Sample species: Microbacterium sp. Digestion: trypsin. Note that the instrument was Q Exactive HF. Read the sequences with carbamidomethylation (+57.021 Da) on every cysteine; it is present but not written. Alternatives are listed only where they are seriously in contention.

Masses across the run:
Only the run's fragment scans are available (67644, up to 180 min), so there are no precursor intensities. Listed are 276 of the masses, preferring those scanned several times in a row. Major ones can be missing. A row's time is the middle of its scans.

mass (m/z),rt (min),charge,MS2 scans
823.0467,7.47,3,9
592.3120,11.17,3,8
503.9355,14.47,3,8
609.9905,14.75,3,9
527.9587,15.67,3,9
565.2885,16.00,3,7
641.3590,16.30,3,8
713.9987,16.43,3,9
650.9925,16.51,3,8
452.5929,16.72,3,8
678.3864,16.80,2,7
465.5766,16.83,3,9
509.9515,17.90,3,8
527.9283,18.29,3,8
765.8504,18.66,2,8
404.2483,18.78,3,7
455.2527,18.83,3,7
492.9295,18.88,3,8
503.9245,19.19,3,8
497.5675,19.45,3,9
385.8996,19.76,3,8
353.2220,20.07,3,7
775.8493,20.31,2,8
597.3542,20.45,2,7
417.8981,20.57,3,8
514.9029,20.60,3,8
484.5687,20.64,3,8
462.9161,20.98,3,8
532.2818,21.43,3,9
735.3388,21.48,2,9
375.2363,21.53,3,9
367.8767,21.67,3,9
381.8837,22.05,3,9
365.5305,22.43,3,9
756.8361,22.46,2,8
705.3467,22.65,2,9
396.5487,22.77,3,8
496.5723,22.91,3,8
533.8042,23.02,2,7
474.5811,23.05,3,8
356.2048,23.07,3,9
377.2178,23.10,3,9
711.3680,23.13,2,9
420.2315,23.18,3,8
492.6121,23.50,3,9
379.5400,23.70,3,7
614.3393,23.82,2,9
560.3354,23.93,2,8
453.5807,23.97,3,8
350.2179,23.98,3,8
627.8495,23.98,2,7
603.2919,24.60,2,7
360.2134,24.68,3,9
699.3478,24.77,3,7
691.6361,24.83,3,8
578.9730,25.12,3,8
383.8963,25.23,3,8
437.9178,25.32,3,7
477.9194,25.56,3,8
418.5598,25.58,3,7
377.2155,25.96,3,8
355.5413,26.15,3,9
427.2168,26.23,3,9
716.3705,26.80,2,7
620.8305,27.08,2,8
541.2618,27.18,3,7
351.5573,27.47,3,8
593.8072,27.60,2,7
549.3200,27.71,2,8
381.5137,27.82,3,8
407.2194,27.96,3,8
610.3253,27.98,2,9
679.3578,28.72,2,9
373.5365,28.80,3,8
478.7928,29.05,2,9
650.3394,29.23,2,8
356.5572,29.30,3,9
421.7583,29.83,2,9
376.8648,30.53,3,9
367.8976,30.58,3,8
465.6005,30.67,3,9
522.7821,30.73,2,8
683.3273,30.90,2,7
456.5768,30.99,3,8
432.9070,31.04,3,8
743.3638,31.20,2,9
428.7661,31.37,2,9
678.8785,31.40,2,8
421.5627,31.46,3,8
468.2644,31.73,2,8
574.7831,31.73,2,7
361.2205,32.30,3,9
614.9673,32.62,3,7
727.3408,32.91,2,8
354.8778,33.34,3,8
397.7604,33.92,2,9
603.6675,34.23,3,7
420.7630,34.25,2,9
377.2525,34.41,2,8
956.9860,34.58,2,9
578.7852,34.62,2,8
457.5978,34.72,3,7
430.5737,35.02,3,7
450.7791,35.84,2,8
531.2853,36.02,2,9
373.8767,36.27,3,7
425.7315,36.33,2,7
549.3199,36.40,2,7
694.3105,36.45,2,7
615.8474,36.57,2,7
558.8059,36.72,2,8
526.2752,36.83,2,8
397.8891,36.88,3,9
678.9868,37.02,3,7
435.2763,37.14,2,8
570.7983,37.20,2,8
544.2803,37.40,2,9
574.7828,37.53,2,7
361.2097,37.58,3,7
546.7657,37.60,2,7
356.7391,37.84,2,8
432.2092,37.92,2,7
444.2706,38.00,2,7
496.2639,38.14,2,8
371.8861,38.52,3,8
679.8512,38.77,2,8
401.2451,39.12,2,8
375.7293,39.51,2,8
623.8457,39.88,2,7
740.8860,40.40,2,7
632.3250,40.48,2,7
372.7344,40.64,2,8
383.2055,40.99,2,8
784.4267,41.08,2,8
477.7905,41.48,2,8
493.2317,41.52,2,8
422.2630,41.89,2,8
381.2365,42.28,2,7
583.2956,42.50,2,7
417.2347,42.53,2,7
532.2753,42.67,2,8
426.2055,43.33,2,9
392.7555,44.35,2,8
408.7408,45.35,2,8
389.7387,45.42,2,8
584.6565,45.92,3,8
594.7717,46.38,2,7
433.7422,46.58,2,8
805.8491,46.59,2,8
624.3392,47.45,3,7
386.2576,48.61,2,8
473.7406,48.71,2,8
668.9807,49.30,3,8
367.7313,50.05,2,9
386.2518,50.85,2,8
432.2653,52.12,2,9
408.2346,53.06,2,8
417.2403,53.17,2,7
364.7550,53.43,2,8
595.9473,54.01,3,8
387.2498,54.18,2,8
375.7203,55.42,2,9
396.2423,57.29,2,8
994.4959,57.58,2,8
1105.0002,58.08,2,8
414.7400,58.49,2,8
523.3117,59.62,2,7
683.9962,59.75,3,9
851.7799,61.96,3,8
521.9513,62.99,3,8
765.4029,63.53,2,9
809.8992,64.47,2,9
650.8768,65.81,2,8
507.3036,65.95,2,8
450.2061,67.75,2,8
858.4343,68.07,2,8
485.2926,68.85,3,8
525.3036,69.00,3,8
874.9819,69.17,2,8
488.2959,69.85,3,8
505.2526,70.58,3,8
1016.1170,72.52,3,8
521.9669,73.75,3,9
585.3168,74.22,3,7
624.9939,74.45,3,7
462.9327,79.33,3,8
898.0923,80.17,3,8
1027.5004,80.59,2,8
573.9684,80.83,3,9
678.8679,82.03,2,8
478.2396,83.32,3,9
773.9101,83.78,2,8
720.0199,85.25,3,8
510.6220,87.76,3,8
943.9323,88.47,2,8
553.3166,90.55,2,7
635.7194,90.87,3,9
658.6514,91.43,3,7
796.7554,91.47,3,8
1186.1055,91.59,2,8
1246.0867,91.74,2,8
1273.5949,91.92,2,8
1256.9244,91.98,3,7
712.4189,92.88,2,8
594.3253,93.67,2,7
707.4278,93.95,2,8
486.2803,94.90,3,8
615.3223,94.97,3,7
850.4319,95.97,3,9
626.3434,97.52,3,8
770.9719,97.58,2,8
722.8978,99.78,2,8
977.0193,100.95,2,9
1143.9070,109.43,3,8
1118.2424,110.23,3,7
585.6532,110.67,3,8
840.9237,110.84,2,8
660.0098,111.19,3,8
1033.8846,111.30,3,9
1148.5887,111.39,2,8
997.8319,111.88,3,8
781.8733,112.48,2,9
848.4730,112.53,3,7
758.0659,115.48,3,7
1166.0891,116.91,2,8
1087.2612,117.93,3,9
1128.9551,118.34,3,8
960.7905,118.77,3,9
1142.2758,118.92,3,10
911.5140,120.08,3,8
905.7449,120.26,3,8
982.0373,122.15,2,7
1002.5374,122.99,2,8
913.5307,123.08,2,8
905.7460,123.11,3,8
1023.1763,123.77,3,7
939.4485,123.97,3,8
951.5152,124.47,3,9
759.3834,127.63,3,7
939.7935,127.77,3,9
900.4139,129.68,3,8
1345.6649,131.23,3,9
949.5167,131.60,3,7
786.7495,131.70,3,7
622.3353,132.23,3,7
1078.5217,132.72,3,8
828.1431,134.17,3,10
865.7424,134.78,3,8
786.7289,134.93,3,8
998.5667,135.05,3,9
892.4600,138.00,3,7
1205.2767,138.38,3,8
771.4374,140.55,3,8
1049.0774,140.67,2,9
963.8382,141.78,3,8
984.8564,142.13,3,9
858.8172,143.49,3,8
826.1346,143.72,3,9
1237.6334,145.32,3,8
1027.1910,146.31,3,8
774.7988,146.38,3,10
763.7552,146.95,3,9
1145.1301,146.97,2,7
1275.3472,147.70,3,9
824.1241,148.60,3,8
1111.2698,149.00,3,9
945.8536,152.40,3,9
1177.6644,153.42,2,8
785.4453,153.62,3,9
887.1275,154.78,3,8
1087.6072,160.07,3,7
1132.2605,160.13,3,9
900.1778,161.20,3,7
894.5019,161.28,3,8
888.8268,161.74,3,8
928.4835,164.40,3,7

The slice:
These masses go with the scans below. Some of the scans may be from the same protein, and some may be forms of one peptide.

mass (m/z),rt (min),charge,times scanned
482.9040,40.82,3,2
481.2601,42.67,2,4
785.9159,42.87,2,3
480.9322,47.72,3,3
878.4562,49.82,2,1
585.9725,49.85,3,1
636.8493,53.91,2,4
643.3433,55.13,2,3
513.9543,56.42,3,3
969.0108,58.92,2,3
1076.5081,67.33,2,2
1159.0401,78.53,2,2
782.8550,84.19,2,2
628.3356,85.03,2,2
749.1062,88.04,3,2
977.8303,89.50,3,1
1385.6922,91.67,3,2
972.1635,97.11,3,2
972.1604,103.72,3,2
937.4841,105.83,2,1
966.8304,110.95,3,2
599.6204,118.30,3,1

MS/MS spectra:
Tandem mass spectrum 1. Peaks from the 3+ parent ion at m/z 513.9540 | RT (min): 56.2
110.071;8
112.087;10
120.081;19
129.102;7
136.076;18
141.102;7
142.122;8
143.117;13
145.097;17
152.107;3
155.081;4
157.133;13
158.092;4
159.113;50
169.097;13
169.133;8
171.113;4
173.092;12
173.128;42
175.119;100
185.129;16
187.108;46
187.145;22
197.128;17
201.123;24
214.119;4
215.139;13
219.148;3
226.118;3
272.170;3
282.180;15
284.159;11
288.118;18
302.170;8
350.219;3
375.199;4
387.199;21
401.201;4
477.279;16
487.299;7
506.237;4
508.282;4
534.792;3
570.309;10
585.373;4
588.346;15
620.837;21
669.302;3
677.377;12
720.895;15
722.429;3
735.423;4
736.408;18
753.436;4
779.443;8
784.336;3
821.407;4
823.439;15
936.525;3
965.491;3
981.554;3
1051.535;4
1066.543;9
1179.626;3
Peak annotations:
ion	m/z
y1+ +R	175.119
y3+ +PD	387.199
y6+ +PLR	753.436
y8++ +LS	477.279
y9++ +D	534.792
y10++ +A	570.309
y11++ +T	620.837
y12++ +L	677.377
y13++ +S	720.895
b2+ +VS	187.108
y1-NH3+	158.092
y6-H2O+	735.423
y6-NH3+	736.408
y7-NH3+	823.439
y8-NH3+	936.525
b2-H2O+	169.097
b3-H2O+	282.180
a2+	159.113
p-NH3+++	508.282
internal-TA-CO	145.097
internal-TA-H2O	155.081
internal-TA	173.092
internal-SL-CO	173.128
internal-LT-CO	187.145
internal-LT-H2O	197.128
internal-SL	201.123
internal-LT	215.139
internal-SLT-H2O	284.159
internal-TAD	288.118
internal-SLT	302.170
internal-LTAD	401.201
imm R-NH3	112.087
Peptide call: VSLTADLSPLRPDR
Match confidence: confident, 99%
From: Class II fructose-bisphosphatase (glpX, A0ACD4B3B9, Microbacterium maritypicum)

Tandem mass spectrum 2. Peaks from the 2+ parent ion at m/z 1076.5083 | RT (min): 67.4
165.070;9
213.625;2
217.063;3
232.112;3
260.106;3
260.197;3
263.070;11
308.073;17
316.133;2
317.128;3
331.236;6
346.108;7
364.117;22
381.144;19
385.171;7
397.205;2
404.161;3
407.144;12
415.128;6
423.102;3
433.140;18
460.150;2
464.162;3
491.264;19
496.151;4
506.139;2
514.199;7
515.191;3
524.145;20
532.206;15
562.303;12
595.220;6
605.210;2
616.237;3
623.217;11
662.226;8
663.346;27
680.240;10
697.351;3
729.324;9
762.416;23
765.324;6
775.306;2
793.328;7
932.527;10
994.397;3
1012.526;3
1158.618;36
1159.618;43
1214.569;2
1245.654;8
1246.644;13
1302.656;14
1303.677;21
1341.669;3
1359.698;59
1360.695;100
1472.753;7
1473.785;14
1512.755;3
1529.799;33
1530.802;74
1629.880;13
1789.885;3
Peak annotations:
ion	m/z
y2+ +IK	260.197
y3+ +A	331.236
y4+ +C	491.264
y5+ +A	562.303
y6+ +T	663.346
y7+ +V	762.416
y9+ +GI	932.527
y11+ +PE	1158.618
y12+ +S	1245.654
y13+ +G	1302.656
y14+ +G	1359.698
y15+ +I	1472.753
y16+ +G	1529.799
b3+ +TDM[+15.9949]	364.117
b4+ +C	524.145
b5+ +V	623.217
b6+ +G	680.240
b7+ +I	793.328
b10+ +GGS	994.397
y14-H2O+	1341.669
y16-NH3+	1512.755
b3-H2O+	346.108
b4-CH4SO+	460.150
b4-H2O+	506.139
b5-H2O+	605.210
b6-CH4SO+	616.237
b6-H2O+	662.226
b7-CH4SO+	729.324
b7-H2O+	775.306
a4+	496.151
a5+	595.220
a7+	765.324
internal-CV-CO	232.112
internal-CV	260.106
internal-DM[+15.9949]	263.070
internal-M[+15.9949]C	308.073
internal-CVG	317.128
internal-PEGI	397.205
internal-TACA	404.161
internal-M[+15.9949]CV	407.144
internal-DM[+15.9949]C	423.102
internal-M[+15.9949]CVG	464.162
y11+ iso1	1159.618
Peptide call: TDM[+15.9949]CVGIGGSPEGIVTACAIK
Match confidence: confident, 99%
From: a variant or close relative of Class II fructose-bisphosphatase (glpX, A0ACD4B3B9, Microbacterium maritypicum)

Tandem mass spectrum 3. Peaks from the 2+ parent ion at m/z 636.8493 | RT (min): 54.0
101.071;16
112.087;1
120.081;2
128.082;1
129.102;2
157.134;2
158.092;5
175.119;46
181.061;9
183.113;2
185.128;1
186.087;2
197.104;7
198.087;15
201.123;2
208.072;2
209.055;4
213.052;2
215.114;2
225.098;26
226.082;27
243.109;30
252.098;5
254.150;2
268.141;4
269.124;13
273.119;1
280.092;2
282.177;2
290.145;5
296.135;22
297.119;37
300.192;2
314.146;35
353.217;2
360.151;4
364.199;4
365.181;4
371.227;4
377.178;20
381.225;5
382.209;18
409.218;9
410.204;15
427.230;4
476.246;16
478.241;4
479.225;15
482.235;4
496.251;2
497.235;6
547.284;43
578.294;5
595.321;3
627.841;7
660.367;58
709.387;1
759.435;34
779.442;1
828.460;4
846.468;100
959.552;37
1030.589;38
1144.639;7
Peak annotations:
ion	m/z
y1+ +R	175.119
y2+ +D	290.145
y3+ +S	377.178
y4+ +V	476.246
y5+ +A	547.284
y6+ +I	660.367
y7+ +V	759.435
y8+ +S	846.468
y9+ +L	959.552
y10+ +A	1030.589
y11+ +N	1144.639
b2+ +QN	243.109
b3+ +A	314.146
b4+ +L	427.230
y1-NH3+	158.092
y2-NH3+	273.119
y3-NH3+	360.151
y8-H2O+	828.460
b2-H2O+	225.098
b2-NH3+	226.082
b3-H2O+	296.135
b3-NH3+	297.119
b4-H2O+	409.218
b4-NH3+	410.204
b5-H2O+	496.251
b5-NH3+	497.235
b6-H2O+	595.321
b7-NH3+	709.387
b8-H2O+	779.442
a1+	101.071
a2+	215.114
p-H2O++	627.841
internal-AL-CO	157.134
internal-LS-H2O	183.113
internal-AL	185.128
internal-NA	186.087
internal-LS	201.123
internal-LSV	300.192
internal-ALSV	371.227
imm R-NH3	112.087
Peptide call: QNALSVIAVSDR
Match confidence: confident, 99%
From: Class II fructose-bisphosphatase (glpX, A0ACD4B3B9, Microbacterium maritypicum)

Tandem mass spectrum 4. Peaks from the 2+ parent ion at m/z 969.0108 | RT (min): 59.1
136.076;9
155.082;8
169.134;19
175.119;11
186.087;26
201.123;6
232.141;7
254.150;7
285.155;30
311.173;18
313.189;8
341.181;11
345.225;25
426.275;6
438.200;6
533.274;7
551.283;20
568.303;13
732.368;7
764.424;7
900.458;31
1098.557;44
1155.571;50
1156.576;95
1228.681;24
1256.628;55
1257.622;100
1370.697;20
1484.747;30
Peak annotations:
ion	m/z
y1+ +R	175.119
y2+ +G	232.141
y3+ +I	345.225
y7+	732.368
y9+ +PA	900.458
y11+ +PT	1098.557
y12+ +G	1155.571
y13+ +T	1256.628
b2+ +IS	201.123
b6+	568.303
b6-NH3+	551.283
b8-H2O+	764.424
internal-GPV	254.150
internal-PVN	311.173
internal-SGPV	341.181
Peptide call: ISGPVNLTGPTPASANDIGR
Match confidence: confident, 99%

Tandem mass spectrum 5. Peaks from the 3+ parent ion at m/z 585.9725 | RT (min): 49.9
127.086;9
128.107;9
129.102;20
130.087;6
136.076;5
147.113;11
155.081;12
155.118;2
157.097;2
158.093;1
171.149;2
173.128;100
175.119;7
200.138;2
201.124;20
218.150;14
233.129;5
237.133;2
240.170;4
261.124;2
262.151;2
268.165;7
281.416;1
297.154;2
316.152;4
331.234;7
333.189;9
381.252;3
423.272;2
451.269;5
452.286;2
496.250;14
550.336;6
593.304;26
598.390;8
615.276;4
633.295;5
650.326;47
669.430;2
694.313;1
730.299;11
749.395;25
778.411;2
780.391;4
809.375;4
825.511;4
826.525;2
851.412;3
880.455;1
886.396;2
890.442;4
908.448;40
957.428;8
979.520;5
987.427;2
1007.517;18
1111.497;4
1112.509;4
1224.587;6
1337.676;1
Peak annotations:
ion	m/z
y1+ +R	175.119
y2+ +S	262.151
y3+ +A	333.189
y4+ +Y	496.250
y5+ +P	593.304
y5++	297.154
y6+ +G	650.326
y7+ +V	749.395
b2+ +VT	201.124
b4+ +LH	451.269
b5+ +V	550.336
b7+ +DD	780.391
b9+ +AG	908.448
b10+ +V	1007.517
y1-NH3+	158.093
y6-NH3+	633.295
b9-H2O+	890.442
a2+	173.128
a4+	423.272
a9+	880.455
a10+	979.520
internal-GP-CO	127.086
internal-GV-CO	129.102
internal-GP	155.081
internal-GV	157.097
internal-PY-CO	233.129
internal-HV	237.133
internal-PY	261.124
imm Y	136.076
Peptide call: VTLHVDDAGVVGPYASR
Match confidence: confident, 99%

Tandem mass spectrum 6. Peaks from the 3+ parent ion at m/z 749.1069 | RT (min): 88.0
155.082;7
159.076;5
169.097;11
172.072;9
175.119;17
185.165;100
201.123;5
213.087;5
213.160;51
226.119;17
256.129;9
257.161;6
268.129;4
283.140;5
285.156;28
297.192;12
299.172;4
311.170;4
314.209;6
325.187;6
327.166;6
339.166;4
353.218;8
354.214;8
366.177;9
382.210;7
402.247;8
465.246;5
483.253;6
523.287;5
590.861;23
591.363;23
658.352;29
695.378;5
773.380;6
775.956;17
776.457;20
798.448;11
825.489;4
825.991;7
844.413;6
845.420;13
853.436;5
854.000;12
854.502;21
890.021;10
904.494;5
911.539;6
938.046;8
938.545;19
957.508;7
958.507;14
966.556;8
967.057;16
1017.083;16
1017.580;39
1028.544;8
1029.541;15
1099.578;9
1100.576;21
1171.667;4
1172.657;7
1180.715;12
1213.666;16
Peak annotations:
ion	m/z
y1+ +R	175.119
y3+ +NI	402.247
y7+	798.448
y8+ +L	911.539
y10+ +IR	1180.715
y10++	590.861
y14++	775.956
y15++ +V	825.489
y16++ +G	854.000
y18++ +PA	938.046
y19++ +G	966.556
y20++ +T	1017.083
b2+ +LV	213.160
b3+ +T	314.209
b4-H2O+	353.218
a2+	185.165
internal-GPA	226.119
internal-TGP	256.129
internal-GPAG	283.140
internal-AGVG	285.156
internal-PAGV	325.187
internal-TGPA	327.166
internal-PAGVG	382.210
y10++ iso1	591.363
y14++ iso1	776.457
y15++ iso1	825.991
y16++ iso1	854.502
y19++ iso1	967.057
Peptide call: LVTGPAGVGVVDIRLPIGENIR
Match confidence: confident, 99%
From: Class II fructose-bisphosphatase (glpX, A0ACD4B3B9, Microbacterium maritypicum)

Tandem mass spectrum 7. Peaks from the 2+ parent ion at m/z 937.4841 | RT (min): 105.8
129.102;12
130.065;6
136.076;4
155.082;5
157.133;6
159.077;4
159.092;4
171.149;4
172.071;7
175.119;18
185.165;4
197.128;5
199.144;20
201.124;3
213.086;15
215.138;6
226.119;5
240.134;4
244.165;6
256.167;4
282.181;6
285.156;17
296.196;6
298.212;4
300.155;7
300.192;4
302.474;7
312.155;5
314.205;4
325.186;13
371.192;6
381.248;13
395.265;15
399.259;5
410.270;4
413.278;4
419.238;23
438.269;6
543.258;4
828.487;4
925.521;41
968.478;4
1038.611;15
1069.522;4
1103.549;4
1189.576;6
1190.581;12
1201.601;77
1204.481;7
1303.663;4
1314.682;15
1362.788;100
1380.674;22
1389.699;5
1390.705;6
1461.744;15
Peak annotations:
ion	m/z
y1+ +R	175.119
y9+	1201.601
y10+ +L	1314.682
y11+ +F	1461.744
b2+ +NG	172.071
b3+ +L	285.156
b5-NH3+	543.258
b12-H2O+	1390.705
imm Y	136.076
Peptide call: NGLQFLPFNTLYQYR
Match confidence: probable, 90%
Further peaks fit a co-eluting peptide: VVVTLPGAVLPGPFPIAAR, charge 2, m/z 937.57; its peaks: b2+ 199.144, b3+ 298.212, b4+ 399.259, y9+ 925.521, y10+ 1038.611, y14+ 1362.788

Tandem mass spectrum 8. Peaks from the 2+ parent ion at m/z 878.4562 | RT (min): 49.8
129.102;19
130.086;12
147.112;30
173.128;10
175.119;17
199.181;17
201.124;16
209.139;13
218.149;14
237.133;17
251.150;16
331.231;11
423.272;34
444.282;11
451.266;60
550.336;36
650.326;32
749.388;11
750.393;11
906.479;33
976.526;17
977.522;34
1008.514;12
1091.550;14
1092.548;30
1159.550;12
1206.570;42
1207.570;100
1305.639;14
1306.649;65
Same neutral mass as scan 5, in a different charge state and at about the same time. The peaks in common include scan 5's b2+, b4+, b5+, y1+, y6+ and y7+.
Peak annotations:
ion	m/z
y1+ +R	175.119
y6+	650.326
y7+ +V	749.388
y10+ +AGV	976.526
y11+ +D	1091.550
y12+ +D	1206.570
y13+ +V	1305.639
b2+ +VT	201.124
b4+ +LH	451.266
b5+ +V	550.336
a2+	173.128
a4+	423.272
Peptide call: VTLHVDDAGVVGPYASR
Match confidence: confident, 99%

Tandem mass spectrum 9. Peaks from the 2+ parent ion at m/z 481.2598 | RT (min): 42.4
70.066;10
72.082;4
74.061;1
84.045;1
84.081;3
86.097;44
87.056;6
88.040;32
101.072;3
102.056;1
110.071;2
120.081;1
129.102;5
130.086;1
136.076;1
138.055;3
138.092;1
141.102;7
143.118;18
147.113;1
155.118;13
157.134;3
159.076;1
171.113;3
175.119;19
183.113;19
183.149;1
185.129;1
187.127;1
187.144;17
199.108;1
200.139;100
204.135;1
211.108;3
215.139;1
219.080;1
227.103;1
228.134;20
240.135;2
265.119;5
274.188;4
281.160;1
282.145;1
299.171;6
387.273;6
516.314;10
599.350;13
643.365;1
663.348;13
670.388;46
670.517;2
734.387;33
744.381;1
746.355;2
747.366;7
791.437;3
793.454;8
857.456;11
Peak annotations:
ion	m/z
y1+ +R	175.119
y2+ +V	274.188
y3+ +L	387.273
y4+ +E	516.314
y5+ +M[+15.9949]	663.348
y6+ +A	734.387
b2+ +NL	228.134
b3+ +A	299.171
y5-CH4SO+	599.350
y6-CH4SO+	670.388
b2-NH3+	211.108
b3-H2O+	281.160
b3-NH3+	282.145
a1+	87.056
a2+	200.139
internal-LA-CO	157.134
internal-LA	185.129
internal-AM[+15.9949]	219.080
imm V	72.082
imm E-H2O	84.045
imm L/I	86.097
imm E	102.056
Peptide call: NLAM[+15.9949]ELVR
Match confidence: confident, 99%
From: Class II fructose-bisphosphatase (glpX, A0ACD4B3B9, Microbacterium maritypicum)

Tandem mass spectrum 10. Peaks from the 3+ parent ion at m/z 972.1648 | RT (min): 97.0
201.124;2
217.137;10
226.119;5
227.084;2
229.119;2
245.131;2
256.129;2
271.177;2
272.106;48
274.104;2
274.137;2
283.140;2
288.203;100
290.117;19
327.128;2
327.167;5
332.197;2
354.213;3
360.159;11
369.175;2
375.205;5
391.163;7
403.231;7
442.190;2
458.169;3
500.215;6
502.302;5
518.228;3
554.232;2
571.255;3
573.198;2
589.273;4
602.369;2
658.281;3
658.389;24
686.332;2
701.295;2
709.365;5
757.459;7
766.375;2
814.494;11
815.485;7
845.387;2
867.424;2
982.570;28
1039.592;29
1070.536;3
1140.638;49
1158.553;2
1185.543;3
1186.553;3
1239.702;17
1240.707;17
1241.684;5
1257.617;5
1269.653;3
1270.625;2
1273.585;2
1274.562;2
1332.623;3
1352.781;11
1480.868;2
Peak annotations:
ion	m/z
y2+ +IR	288.203
y3+ +D	403.231
y4+ +V	502.302
y6+ +GV	658.389
y7+ +V	757.459
y10+ +PAG	982.570
y11+ +G	1039.592
y12+ +T	1140.638
y13+ +V	1239.702
y14+ +L	1352.781
b3+ +GTM	290.117
b5+ +LD	518.228
b6+ +A	589.273
y2-NH3+	271.177
b3-H2O+	272.106
b5-H2O+	500.215
b6-H2O+	571.255
b7-H2O+	658.281
internal-VT	201.124
internal-ML-CO	217.137
internal-GPA	226.119
internal-LD	229.119
internal-ML	245.131
internal-TGP	256.129
internal-DAS	274.104
internal-GPAG	283.140
internal-TGPA	327.167
internal-MLD	360.159
internal-M[+15.9949]DK	391.163
internal-YM[+15.9949]DK	554.232
internal-FYM[+15.9949]D	573.198
y13+ iso1	1240.707
Peptide call: GTMLDASSVFYM[+15.9949]DKLVTGPAGVGVVDIR
Match confidence: confident, 99%
From: a variant or close relative of Class II fructose-bisphosphatase (glpX, A0ACD4B3B9, Microbacterium maritypicum)

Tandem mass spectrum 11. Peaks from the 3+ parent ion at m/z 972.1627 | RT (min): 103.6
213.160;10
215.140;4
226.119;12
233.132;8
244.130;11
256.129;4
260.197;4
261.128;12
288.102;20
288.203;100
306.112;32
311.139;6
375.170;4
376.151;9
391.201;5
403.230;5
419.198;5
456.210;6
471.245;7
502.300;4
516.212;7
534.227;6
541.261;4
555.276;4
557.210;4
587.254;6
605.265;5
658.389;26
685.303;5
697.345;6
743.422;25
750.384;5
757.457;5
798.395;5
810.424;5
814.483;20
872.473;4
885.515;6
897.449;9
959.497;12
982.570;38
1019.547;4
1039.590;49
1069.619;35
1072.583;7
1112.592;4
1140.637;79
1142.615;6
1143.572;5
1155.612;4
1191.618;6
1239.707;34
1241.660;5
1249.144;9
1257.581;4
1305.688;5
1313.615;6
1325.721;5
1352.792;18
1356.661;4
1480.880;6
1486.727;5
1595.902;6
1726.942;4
Same precursor as scan 10, but 7 min later. A modification may sit on another residue here, which would move the fragments between the two sites. Recurring here: scan 10's y4+, y6+, y7+, y10+, y11+, y12+, y13+ and y14+.
Peak annotations:
ion	m/z
y2+ +IR	288.203
y3+ +D	403.230
y4+ +V	502.300
y6+ +GV	658.389
y7+ +V	757.457
y8+ +G	814.483
y9+ +A	885.515
y10+ +P	982.570
y11+ +G	1039.590
y12+ +T	1140.637
y13+ +V	1239.707
y14+ +L	1352.792
y15+ +K	1480.880
y16+ +D	1595.902
y17+ +M	1726.942
y22++	1155.612
b3+ +GTM[+15.9949]	306.112
b4+ +L	419.198
b5+ +D	534.227
b6+ +A	605.265
b3-H2O+	288.102
b5-H2O+	516.212
b6-CH4SO+	541.261
b6-H2O+	587.254
a4+	391.201
internal-LV	213.160
internal-GPA	226.119
internal-M[+15.9949]L-CO	233.132
internal-DK	244.130
internal-TGP	256.129
internal-M[+15.9949]L	261.128
internal-FY	311.139
internal-MDK	375.170
internal-FYMD	557.210
Peptide call: GTM[+15.9949]LDASSVFYMDKLVTGPAGVGVVDIR
Match confidence: confident, 99%
From: a variant or close relative of Class II fructose-bisphosphatase (glpX, A0ACD4B3B9, Microbacterium maritypicum)

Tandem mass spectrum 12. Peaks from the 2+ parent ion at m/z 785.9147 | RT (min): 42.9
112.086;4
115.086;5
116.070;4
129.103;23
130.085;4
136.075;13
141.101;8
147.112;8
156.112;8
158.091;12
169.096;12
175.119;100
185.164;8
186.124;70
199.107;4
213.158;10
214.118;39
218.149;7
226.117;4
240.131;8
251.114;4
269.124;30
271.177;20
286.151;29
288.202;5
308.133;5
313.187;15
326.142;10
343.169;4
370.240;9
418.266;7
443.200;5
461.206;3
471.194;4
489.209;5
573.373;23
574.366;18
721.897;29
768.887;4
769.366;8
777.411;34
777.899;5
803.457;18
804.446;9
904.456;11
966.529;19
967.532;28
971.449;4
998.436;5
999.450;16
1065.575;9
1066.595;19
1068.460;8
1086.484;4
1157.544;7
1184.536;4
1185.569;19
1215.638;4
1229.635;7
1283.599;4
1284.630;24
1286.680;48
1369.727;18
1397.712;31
Peak annotations:
ion	m/z
y1+ +R	175.119
y2+ +L	288.202
y5+ +SVV	573.373
y7+ +TE	803.457
y8+ +Y	966.529
y9+ +V	1065.575
b2+ +ER	286.151
b3+ +G	343.169
b8+	998.436
b10+ +SV	1184.536
b11+ +V	1283.599
y1-NH3+	158.091
y2-NH3+	271.177
y3-NH3+	370.240
b2-NH3+	269.124
b3-NH3+	326.142
b4-NH3+	489.209
b9-NH3+	1068.460
p-NH3++	777.411
imm R-NH3	112.086
imm Y	136.075
Peptide call: ERGYVYTESVVLR
Match confidence: confident, 99%
From: Class II fructose-bisphosphatase (glpX, A0ACD4B3B9, Microbacterium maritypicum)

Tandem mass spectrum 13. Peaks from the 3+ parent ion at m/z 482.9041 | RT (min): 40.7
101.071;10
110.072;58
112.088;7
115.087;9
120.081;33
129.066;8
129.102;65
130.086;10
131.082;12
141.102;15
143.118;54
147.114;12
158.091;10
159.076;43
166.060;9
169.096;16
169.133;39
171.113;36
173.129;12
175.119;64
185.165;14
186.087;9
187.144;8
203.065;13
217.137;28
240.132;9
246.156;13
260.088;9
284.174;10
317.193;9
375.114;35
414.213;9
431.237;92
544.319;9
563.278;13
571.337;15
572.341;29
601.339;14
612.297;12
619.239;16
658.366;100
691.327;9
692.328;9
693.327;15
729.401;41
Peak annotations:
ion	m/z
y1+ +R	175.119
y2+ +A	246.156
y3+ +A	317.193
y4+ +N	431.237
y5+ +I	544.319
y6+ +G	601.339
y7+ +G	658.366
y8+ +A	729.401
b6+	619.239
y1-NH3+	158.091
y4-NH3+	414.213
a2+	217.137
internal-AGG	186.087
internal-SDG	260.088
internal-SDGD	375.114
imm R-NH3	112.088
Peptide call: LMSDGDVAGGINAAR
Match confidence: confident, 99%
From: Class II fructose-bisphosphatase (glpX, A0ACD4B3B9, Microbacterium maritypicum)

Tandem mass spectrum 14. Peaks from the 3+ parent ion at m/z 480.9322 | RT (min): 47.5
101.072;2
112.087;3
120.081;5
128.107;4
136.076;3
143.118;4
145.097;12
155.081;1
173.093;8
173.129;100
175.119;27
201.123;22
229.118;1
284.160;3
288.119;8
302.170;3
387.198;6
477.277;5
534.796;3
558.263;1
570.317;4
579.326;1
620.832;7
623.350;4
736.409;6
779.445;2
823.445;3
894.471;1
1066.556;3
Compared with scan 1, this peptide measures about 99.07 Da lighter. Recurring here: scan 1's y1+, y3+, y8++, y9++, y10++ and y11++.
Peak annotations:
ion	m/z
y1+ +R	175.119
y3+ +PD	387.198
y8++	477.277
y9++ +D	534.796
y10++ +A	570.317
y11++ +T	620.832
b2+ +SL	201.123
b3+ +T	302.170
y6-NH3+	736.409
y7-NH3+	823.445
b3-H2O+	284.160
a2+	173.129
internal-TA-CO	145.097
internal-TA-H2O	155.081
internal-TA	173.093
internal-DL	229.118
internal-TAD	288.119
internal-PLRPD	579.326
imm R-NH3	112.087
Peptide call: SLTADLSPLRPDR
Match confidence: confident, 99%
From: Class II fructose-bisphosphatase (glpX, A0ACD4B3B9, Microbacterium maritypicum)

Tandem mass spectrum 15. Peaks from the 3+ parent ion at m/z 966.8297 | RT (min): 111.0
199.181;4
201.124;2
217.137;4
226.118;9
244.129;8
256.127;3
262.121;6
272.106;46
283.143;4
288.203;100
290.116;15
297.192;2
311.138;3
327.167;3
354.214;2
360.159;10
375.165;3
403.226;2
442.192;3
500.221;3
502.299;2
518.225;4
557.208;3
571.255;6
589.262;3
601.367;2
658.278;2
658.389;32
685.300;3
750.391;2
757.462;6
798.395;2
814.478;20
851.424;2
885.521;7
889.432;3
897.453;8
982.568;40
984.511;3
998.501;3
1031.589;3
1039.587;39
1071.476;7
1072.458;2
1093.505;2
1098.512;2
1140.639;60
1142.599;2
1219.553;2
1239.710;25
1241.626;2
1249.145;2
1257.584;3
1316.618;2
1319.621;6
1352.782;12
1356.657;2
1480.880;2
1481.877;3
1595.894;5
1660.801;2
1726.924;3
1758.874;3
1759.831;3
Relative to scan 11, the neutral mass is about 16.00 Da lighter. Recurring here: scan 11's y10+, y11+, y12+, y13+, y14+, y15+, y16+ and y17+. Shifted by that mass: scan 11's b3+ to 290.116, b5+ to 518.225, b6+ to 589.262.
Peak annotations:
ion	m/z
y2+ +IR	288.203
y3+ +D	403.226
y4+ +V	502.299
y5+ +V	601.367
y6+ +G	658.389
y7+ +V	757.462
y8+ +G	814.478
y9+ +A	885.521
y10+ +P	982.568
y11+ +G	1039.587
y12+ +T	1140.639
y13+ +V	1239.710
y14+ +L	1352.782
y15+ +K	1480.880
y16+ +D	1595.894
y17+ +M	1726.924
b3+ +GTM	290.116
b5+ +LD	518.225
b6+ +A	589.262
b16+	1758.874
b3-H2O+	272.106
b5-H2O+	500.221
b6-H2O+	571.255
b7-H2O+	658.278
b19-H2O++	998.501
a3+	262.121
internal-VT	201.124
internal-GPA	226.118
internal-DK	244.129
internal-TGP	256.127
internal-FY-CO	283.143
internal-FY	311.138
internal-TGPA	327.167
internal-MLD	360.159
internal-FYMD	557.208
y15+ iso1	1481.877
Peptide call: GTMLDASSVFYMDKLVTGPAGVGVVDIR
Match confidence: confident, 99%
From: a variant or close relative of Class II fructose-bisphosphatase (glpX, A0ACD4B3B9, Microbacterium maritypicum)

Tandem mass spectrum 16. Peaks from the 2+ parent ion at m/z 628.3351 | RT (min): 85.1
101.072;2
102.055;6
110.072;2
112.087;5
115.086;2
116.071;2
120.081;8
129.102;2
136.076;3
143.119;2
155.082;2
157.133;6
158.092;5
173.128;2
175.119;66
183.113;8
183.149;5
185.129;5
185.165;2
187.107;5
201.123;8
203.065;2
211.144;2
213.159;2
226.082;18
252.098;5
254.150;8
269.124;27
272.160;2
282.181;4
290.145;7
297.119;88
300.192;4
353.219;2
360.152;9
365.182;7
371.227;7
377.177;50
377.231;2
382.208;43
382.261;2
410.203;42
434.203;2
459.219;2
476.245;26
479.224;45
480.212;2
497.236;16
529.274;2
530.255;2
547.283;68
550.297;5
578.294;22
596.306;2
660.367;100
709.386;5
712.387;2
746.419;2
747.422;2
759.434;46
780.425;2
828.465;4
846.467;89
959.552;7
Compared with scan 3, the neutral mass is about 17.03 Da lighter. The peaks in common include that scan's y2+, y3+, y4+, y5+, y6+, y7+, y8+ and y9+. Moved by the same mass: that scan's b2+ to 226.082, b3+ to 297.119, b4+ to 410.203.
Peak annotations:
ion	m/z
y1+ +R	175.119
y2+ +D	290.145
y3+ +S	377.177
y4+ +V	476.245
y5+ +A	547.283
y6+ +I	660.367
y7+ +V	759.434
y8+ +S	846.467
y9+ +L	959.552
b2+ +[-17.0265]-QN	226.082
b3+ +A	297.119
b4+ +L	410.203
b5+ +S	497.236
b6+ +V	596.306
b7+ +I	709.386
b8+ +A	780.425
y1-NH3+	158.092
y3-NH3+	360.152
y4-NH3+	459.219
y5-H2O+	529.274
y5-NH3+	530.255
y8-H2O+	828.465
b5-H2O+	479.224
b5-NH3+	480.212
b6-H2O+	578.294
a3+	269.124
a4+	382.208
internal-AL-CO	157.133
internal-LS-CO	173.128
internal-LS-H2O	183.113
internal-AL	185.129
internal-VI-CO	185.165
internal-SV	187.107
internal-LS	201.123
internal-SD	203.065
internal-VI	213.159
internal-ALS-H2O	254.150
internal-ALS	272.160
internal-LSV-H2O	282.181
internal-LSV	300.192
internal-ALSV	371.227
imm Q	101.072
imm R-NH3	112.087
Peptide call: [-17.0265]-QNALSVIAVSDR
Match confidence: confident, 99%
From: Class II fructose-bisphosphatase (glpX, A0ACD4B3B9, Microbacterium maritypicum)

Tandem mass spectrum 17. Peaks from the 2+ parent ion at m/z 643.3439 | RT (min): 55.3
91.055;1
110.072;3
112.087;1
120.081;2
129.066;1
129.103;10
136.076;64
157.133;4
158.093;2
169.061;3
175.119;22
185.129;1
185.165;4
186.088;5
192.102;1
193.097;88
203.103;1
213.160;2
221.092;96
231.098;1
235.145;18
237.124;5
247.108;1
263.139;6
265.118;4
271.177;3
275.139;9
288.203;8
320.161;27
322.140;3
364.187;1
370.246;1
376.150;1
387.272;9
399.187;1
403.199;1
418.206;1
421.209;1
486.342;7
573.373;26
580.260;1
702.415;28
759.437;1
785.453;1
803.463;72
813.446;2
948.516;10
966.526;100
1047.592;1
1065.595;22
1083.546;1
Relative to scan 12, this peptide measures about 285.14 Da lighter. The peaks in common include that scan's y1+, y2+, y5+, y7+, y8+ and y9+.
Peak annotations:
ion	m/z
y1+ +R	175.119
y2+ +L	288.203
y3+ +V	387.272
y4+ +V	486.342
y5+ +S	573.373
y6+ +E	702.415
y7+ +T	803.463
y8+ +Y	966.526
y9+ +V	1065.595
b2+ +GY	221.092
b3+ +V	320.161
y1-NH3+	158.093
y2-NH3+	271.177
y3-NH3+	370.246
y7-H2O+	785.453
y8-H2O+	948.516
y9-H2O+	1047.592
a2+	193.097
internal-VL-CO	185.165
internal-TE-CO	203.103
internal-VL	213.160
internal-TE	231.098
internal-YV-CO	235.145
internal-YT-CO	237.124
internal-YT-H2O	247.108
internal-YV	263.139
internal-YT	265.118
internal-VYT	364.187
imm R-NH3	112.087
imm Y	136.076
Peptide call: GYVYTESVVLR
Match confidence: confident, 99%
From: Class II fructose-bisphosphatase (glpX, A0ACD4B3B9, Microbacterium maritypicum)

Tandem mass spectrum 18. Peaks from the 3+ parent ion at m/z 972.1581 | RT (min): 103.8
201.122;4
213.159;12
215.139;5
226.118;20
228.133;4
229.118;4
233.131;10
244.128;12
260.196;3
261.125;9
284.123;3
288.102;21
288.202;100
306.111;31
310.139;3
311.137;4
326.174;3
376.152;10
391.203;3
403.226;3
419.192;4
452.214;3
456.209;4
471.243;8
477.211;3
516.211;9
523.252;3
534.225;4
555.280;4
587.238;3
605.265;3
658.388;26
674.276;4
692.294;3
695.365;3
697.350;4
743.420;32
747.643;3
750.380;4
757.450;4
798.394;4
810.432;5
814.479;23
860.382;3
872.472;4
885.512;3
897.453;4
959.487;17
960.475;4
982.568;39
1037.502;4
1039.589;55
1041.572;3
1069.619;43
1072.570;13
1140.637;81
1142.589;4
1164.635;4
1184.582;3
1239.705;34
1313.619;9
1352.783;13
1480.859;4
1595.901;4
The same precursor as scan 11 and at about the same time. Shared peaks include that scan's y9+, y10+, y11+, y12+, y13+, y14+, y15+ and y16+.
Peak annotations:
ion	m/z
y2+ +IR	288.202
y3+ +D	403.226
y6+ +GVV	658.388
y7+ +V	757.450
y8+ +G	814.479
y9+ +A	885.512
y10+ +P	982.568
y11+ +G	1039.589
y12+ +T	1140.637
y13+ +V	1239.705
y14+ +L	1352.783
y15+ +K	1480.859
y16+ +D	1595.901
b3+ +GTM[+15.9949]	306.111
b4+ +L	419.192
b5+ +D	534.225
b6+ +A	605.265
b7+ +S	692.294
b3-H2O+	288.102
b5-H2O+	516.211
b6-H2O+	587.238
b7-H2O+	674.276
b9-H2O+	860.382
a4+	391.203
internal-VT	201.122
internal-LV	213.159
internal-GPA	226.118
internal-AGV	228.133
internal-LD	229.118
internal-M[+15.9949]L-CO	233.131
internal-DK	244.128
internal-M[+15.9949]L	261.125
internal-FY	311.137
internal-M[+15.9949]LD	376.152
Peptide call: GTM[+15.9949]LDASSVFYMDKLVTGPAGVGVVDIR
Match confidence: confident, 99%
From: a variant or close relative of Class II fructose-bisphosphatase (glpX, A0ACD4B3B9, Microbacterium maritypicum)

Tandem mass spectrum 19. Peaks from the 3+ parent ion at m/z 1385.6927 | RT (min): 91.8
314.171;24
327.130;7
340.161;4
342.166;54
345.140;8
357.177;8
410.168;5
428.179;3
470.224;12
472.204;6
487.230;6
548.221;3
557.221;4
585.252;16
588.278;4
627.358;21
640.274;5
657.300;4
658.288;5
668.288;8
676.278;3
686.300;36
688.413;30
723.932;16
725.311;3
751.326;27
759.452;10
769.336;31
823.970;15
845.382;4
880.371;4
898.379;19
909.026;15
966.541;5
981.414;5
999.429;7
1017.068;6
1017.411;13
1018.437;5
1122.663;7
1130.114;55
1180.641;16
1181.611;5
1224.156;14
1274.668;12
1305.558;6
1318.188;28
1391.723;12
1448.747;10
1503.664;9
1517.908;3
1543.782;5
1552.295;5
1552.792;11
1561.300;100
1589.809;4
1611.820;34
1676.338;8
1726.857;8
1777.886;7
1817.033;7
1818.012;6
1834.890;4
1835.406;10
Peak annotations: none
Peptide call: unknown

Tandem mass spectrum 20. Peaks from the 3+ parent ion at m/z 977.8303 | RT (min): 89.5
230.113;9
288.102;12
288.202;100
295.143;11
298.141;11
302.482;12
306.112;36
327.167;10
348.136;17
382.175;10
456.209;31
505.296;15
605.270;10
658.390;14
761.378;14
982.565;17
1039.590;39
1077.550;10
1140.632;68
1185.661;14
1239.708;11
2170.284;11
Peak annotations:
ion	m/z
y2+ +IR	288.202
y6+	658.390
y10+	982.565
y11+ +G	1039.590
y12+ +T	1140.632
y13+ +V	1239.708
b3+ +GTM[+15.9949]	306.112
b6+ +LDA	605.270
b3-H2O+	288.102
internal-TGPA	327.167
Peptide call: GTM[+15.9949]LDASTVFYMDKLVTGPAGVGVVDIR selected as M+3
Match confidence: probable, 90%
From: Class II fructose-bisphosphatase (glpX, A0ACD4B3B9, Microbacterium maritypicum)

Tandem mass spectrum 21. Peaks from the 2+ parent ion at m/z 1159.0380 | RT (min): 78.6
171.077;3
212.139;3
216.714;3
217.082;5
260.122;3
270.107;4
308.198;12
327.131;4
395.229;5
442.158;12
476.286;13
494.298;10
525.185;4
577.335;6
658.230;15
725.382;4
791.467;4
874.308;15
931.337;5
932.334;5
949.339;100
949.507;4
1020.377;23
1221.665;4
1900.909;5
Peak annotations:
ion	m/z
y10+	949.339
y11+ +A	1020.377
b3+ +TSA	260.122
b8+	725.382
y10-H2O+	931.337
b2-H2O+	171.077
internal-DT	217.082
internal-PGD	270.107
internal-PPL	308.198
internal-PGDG	327.131
internal-SPPL	395.229
internal-PGDGD	442.158
internal-PPLSV	494.298
y10-H2O+ iso1	932.334
Peptide call: TSAASPPLSVTITAAPGDGDTDTDG
Match confidence: possible, 60%

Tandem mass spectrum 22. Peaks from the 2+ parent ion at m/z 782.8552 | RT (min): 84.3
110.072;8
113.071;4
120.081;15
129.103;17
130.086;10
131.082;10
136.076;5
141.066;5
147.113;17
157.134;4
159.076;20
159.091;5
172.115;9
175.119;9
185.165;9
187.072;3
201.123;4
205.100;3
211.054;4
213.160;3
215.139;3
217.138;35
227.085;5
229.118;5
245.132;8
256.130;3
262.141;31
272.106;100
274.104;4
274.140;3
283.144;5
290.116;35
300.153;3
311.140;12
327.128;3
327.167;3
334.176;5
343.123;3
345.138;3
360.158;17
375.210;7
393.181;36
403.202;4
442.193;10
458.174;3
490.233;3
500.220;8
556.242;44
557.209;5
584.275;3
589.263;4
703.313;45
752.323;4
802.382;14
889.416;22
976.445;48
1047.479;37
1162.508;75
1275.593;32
Relative to scan 15, this peptide measures about 1333.77 Da lighter. Recurring here: that scan's b3+ and b6+. Shifted by that mass: that scan's y15+ to 147.113 (y1+ here).
Peak annotations:
ion	m/z
y1+ +K	147.113
y2+ +D	262.141
y3+ +M	393.181
y4+ +Y	556.242
y5+ +F	703.313
y6+ +V	802.382
y7+ +S	889.416
y8+ +S	976.445
y9+ +A	1047.479
y10+ +D	1162.508
y11+ +L	1275.593
b2+ +GT	159.076
b3+ +M	290.116
b4+ +L	403.202
b6+ +DA	589.263
y1-H2O+	129.103
y1-NH3+	130.086
b2-H2O+	141.066
b3-H2O+	272.106
b5-H2O+	500.220
a2+	131.082
internal-DA	187.072
internal-LD-CO	201.123
internal-ML-CO	217.138
internal-LD	229.118
internal-ML	245.132
internal-SSV-H2O	256.130
internal-DAS	274.104
internal-SSV	274.140
internal-FY-CO	283.144
internal-LDA	300.153
internal-FY	311.140
internal-SVF	334.176
internal-MLD	360.158
internal-FYMD	557.209
imm F	120.081
imm Y	136.076
Peptide call: GTMLDASSVFYMDK
Match confidence: confident, 99%
From: a variant or close relative of Class II fructose-bisphosphatase (glpX, A0ACD4B3B9, Microbacterium maritypicum)

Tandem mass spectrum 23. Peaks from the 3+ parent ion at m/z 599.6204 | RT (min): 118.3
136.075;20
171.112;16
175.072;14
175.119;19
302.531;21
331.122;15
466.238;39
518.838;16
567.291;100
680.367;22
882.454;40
Peak annotations:
ion	m/z
y1+ +R	175.119
y4+ +GYA	466.238
y5+ +T	567.291
y6+ +I	680.367
y8+ +AM	882.454
b4+	331.122
a2+	175.072
internal-AV	171.112
imm Y	136.075
Peptide call: DSGAVDQLEAMITGYAR
Match confidence: probable, 90%

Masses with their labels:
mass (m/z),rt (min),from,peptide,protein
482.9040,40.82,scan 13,LMSDGDVAGGINAAR,glpX
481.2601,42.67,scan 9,NLAM[+15.9949]ELVR,glpX
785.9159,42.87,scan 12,ERGYVYTESVVLR,glpX
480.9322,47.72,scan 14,SLTADLSPLRPDR,glpX
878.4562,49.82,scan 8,VTLHVDDAGVVGPYASR,-
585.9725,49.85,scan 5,VTLHVDDAGVVGPYASR,-
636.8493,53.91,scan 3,QNALSVIAVSDR,glpX
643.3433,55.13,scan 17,GYVYTESVVLR,glpX
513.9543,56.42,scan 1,VSLTADLSPLRPDR,glpX
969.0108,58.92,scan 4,ISGPVNLTGPTPASANDIGR,-
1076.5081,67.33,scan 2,TDM[+15.9949]CVGIGGSPEGIVTACAIK,a variant or close relative of glpX
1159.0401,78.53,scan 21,TSAASPPLSVTITAAPGDGDTDTDG (uncertain),-
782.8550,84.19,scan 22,GTMLDASSVFYMDK,a variant or close relative of glpX
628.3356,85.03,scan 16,[-17.0265]-QNALSVIAVSDR,glpX
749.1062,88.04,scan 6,LVTGPAGVGVVDIRLPIGENIR,glpX
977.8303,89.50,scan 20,GTM[+15.9949]LDASTVFYMDKLVTGPAGVGVVDIR selected as M+3,glpX
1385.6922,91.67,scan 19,unknown,-
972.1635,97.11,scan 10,GTMLDASSVFYM[+15.9949]DKLVTGPAGVGVVDIR,a variant or close relative of glpX
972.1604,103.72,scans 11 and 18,GTM[+15.9949]LDASSVFYMDKLVTGPAGVGVVDIR,a variant or close relative of glpX
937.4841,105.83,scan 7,NGLQFLPFNTLYQYR,-
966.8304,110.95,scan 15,GTMLDASSVFYMDKLVTGPAGVGVVDIR,a variant or close relative of glpX
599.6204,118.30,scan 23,DSGAVDQLEAMITGYAR,-

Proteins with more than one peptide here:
- Scans 1, 2, 3, 6, 9, 10, 11, 12, 13, 14, 15, 16, 17, 18, 20 and 22: 12 peptides of Class II fructose-bisphosphatase (glpX, A0ACD4B3B9, Microbacterium maritypicum) or of its close relatives.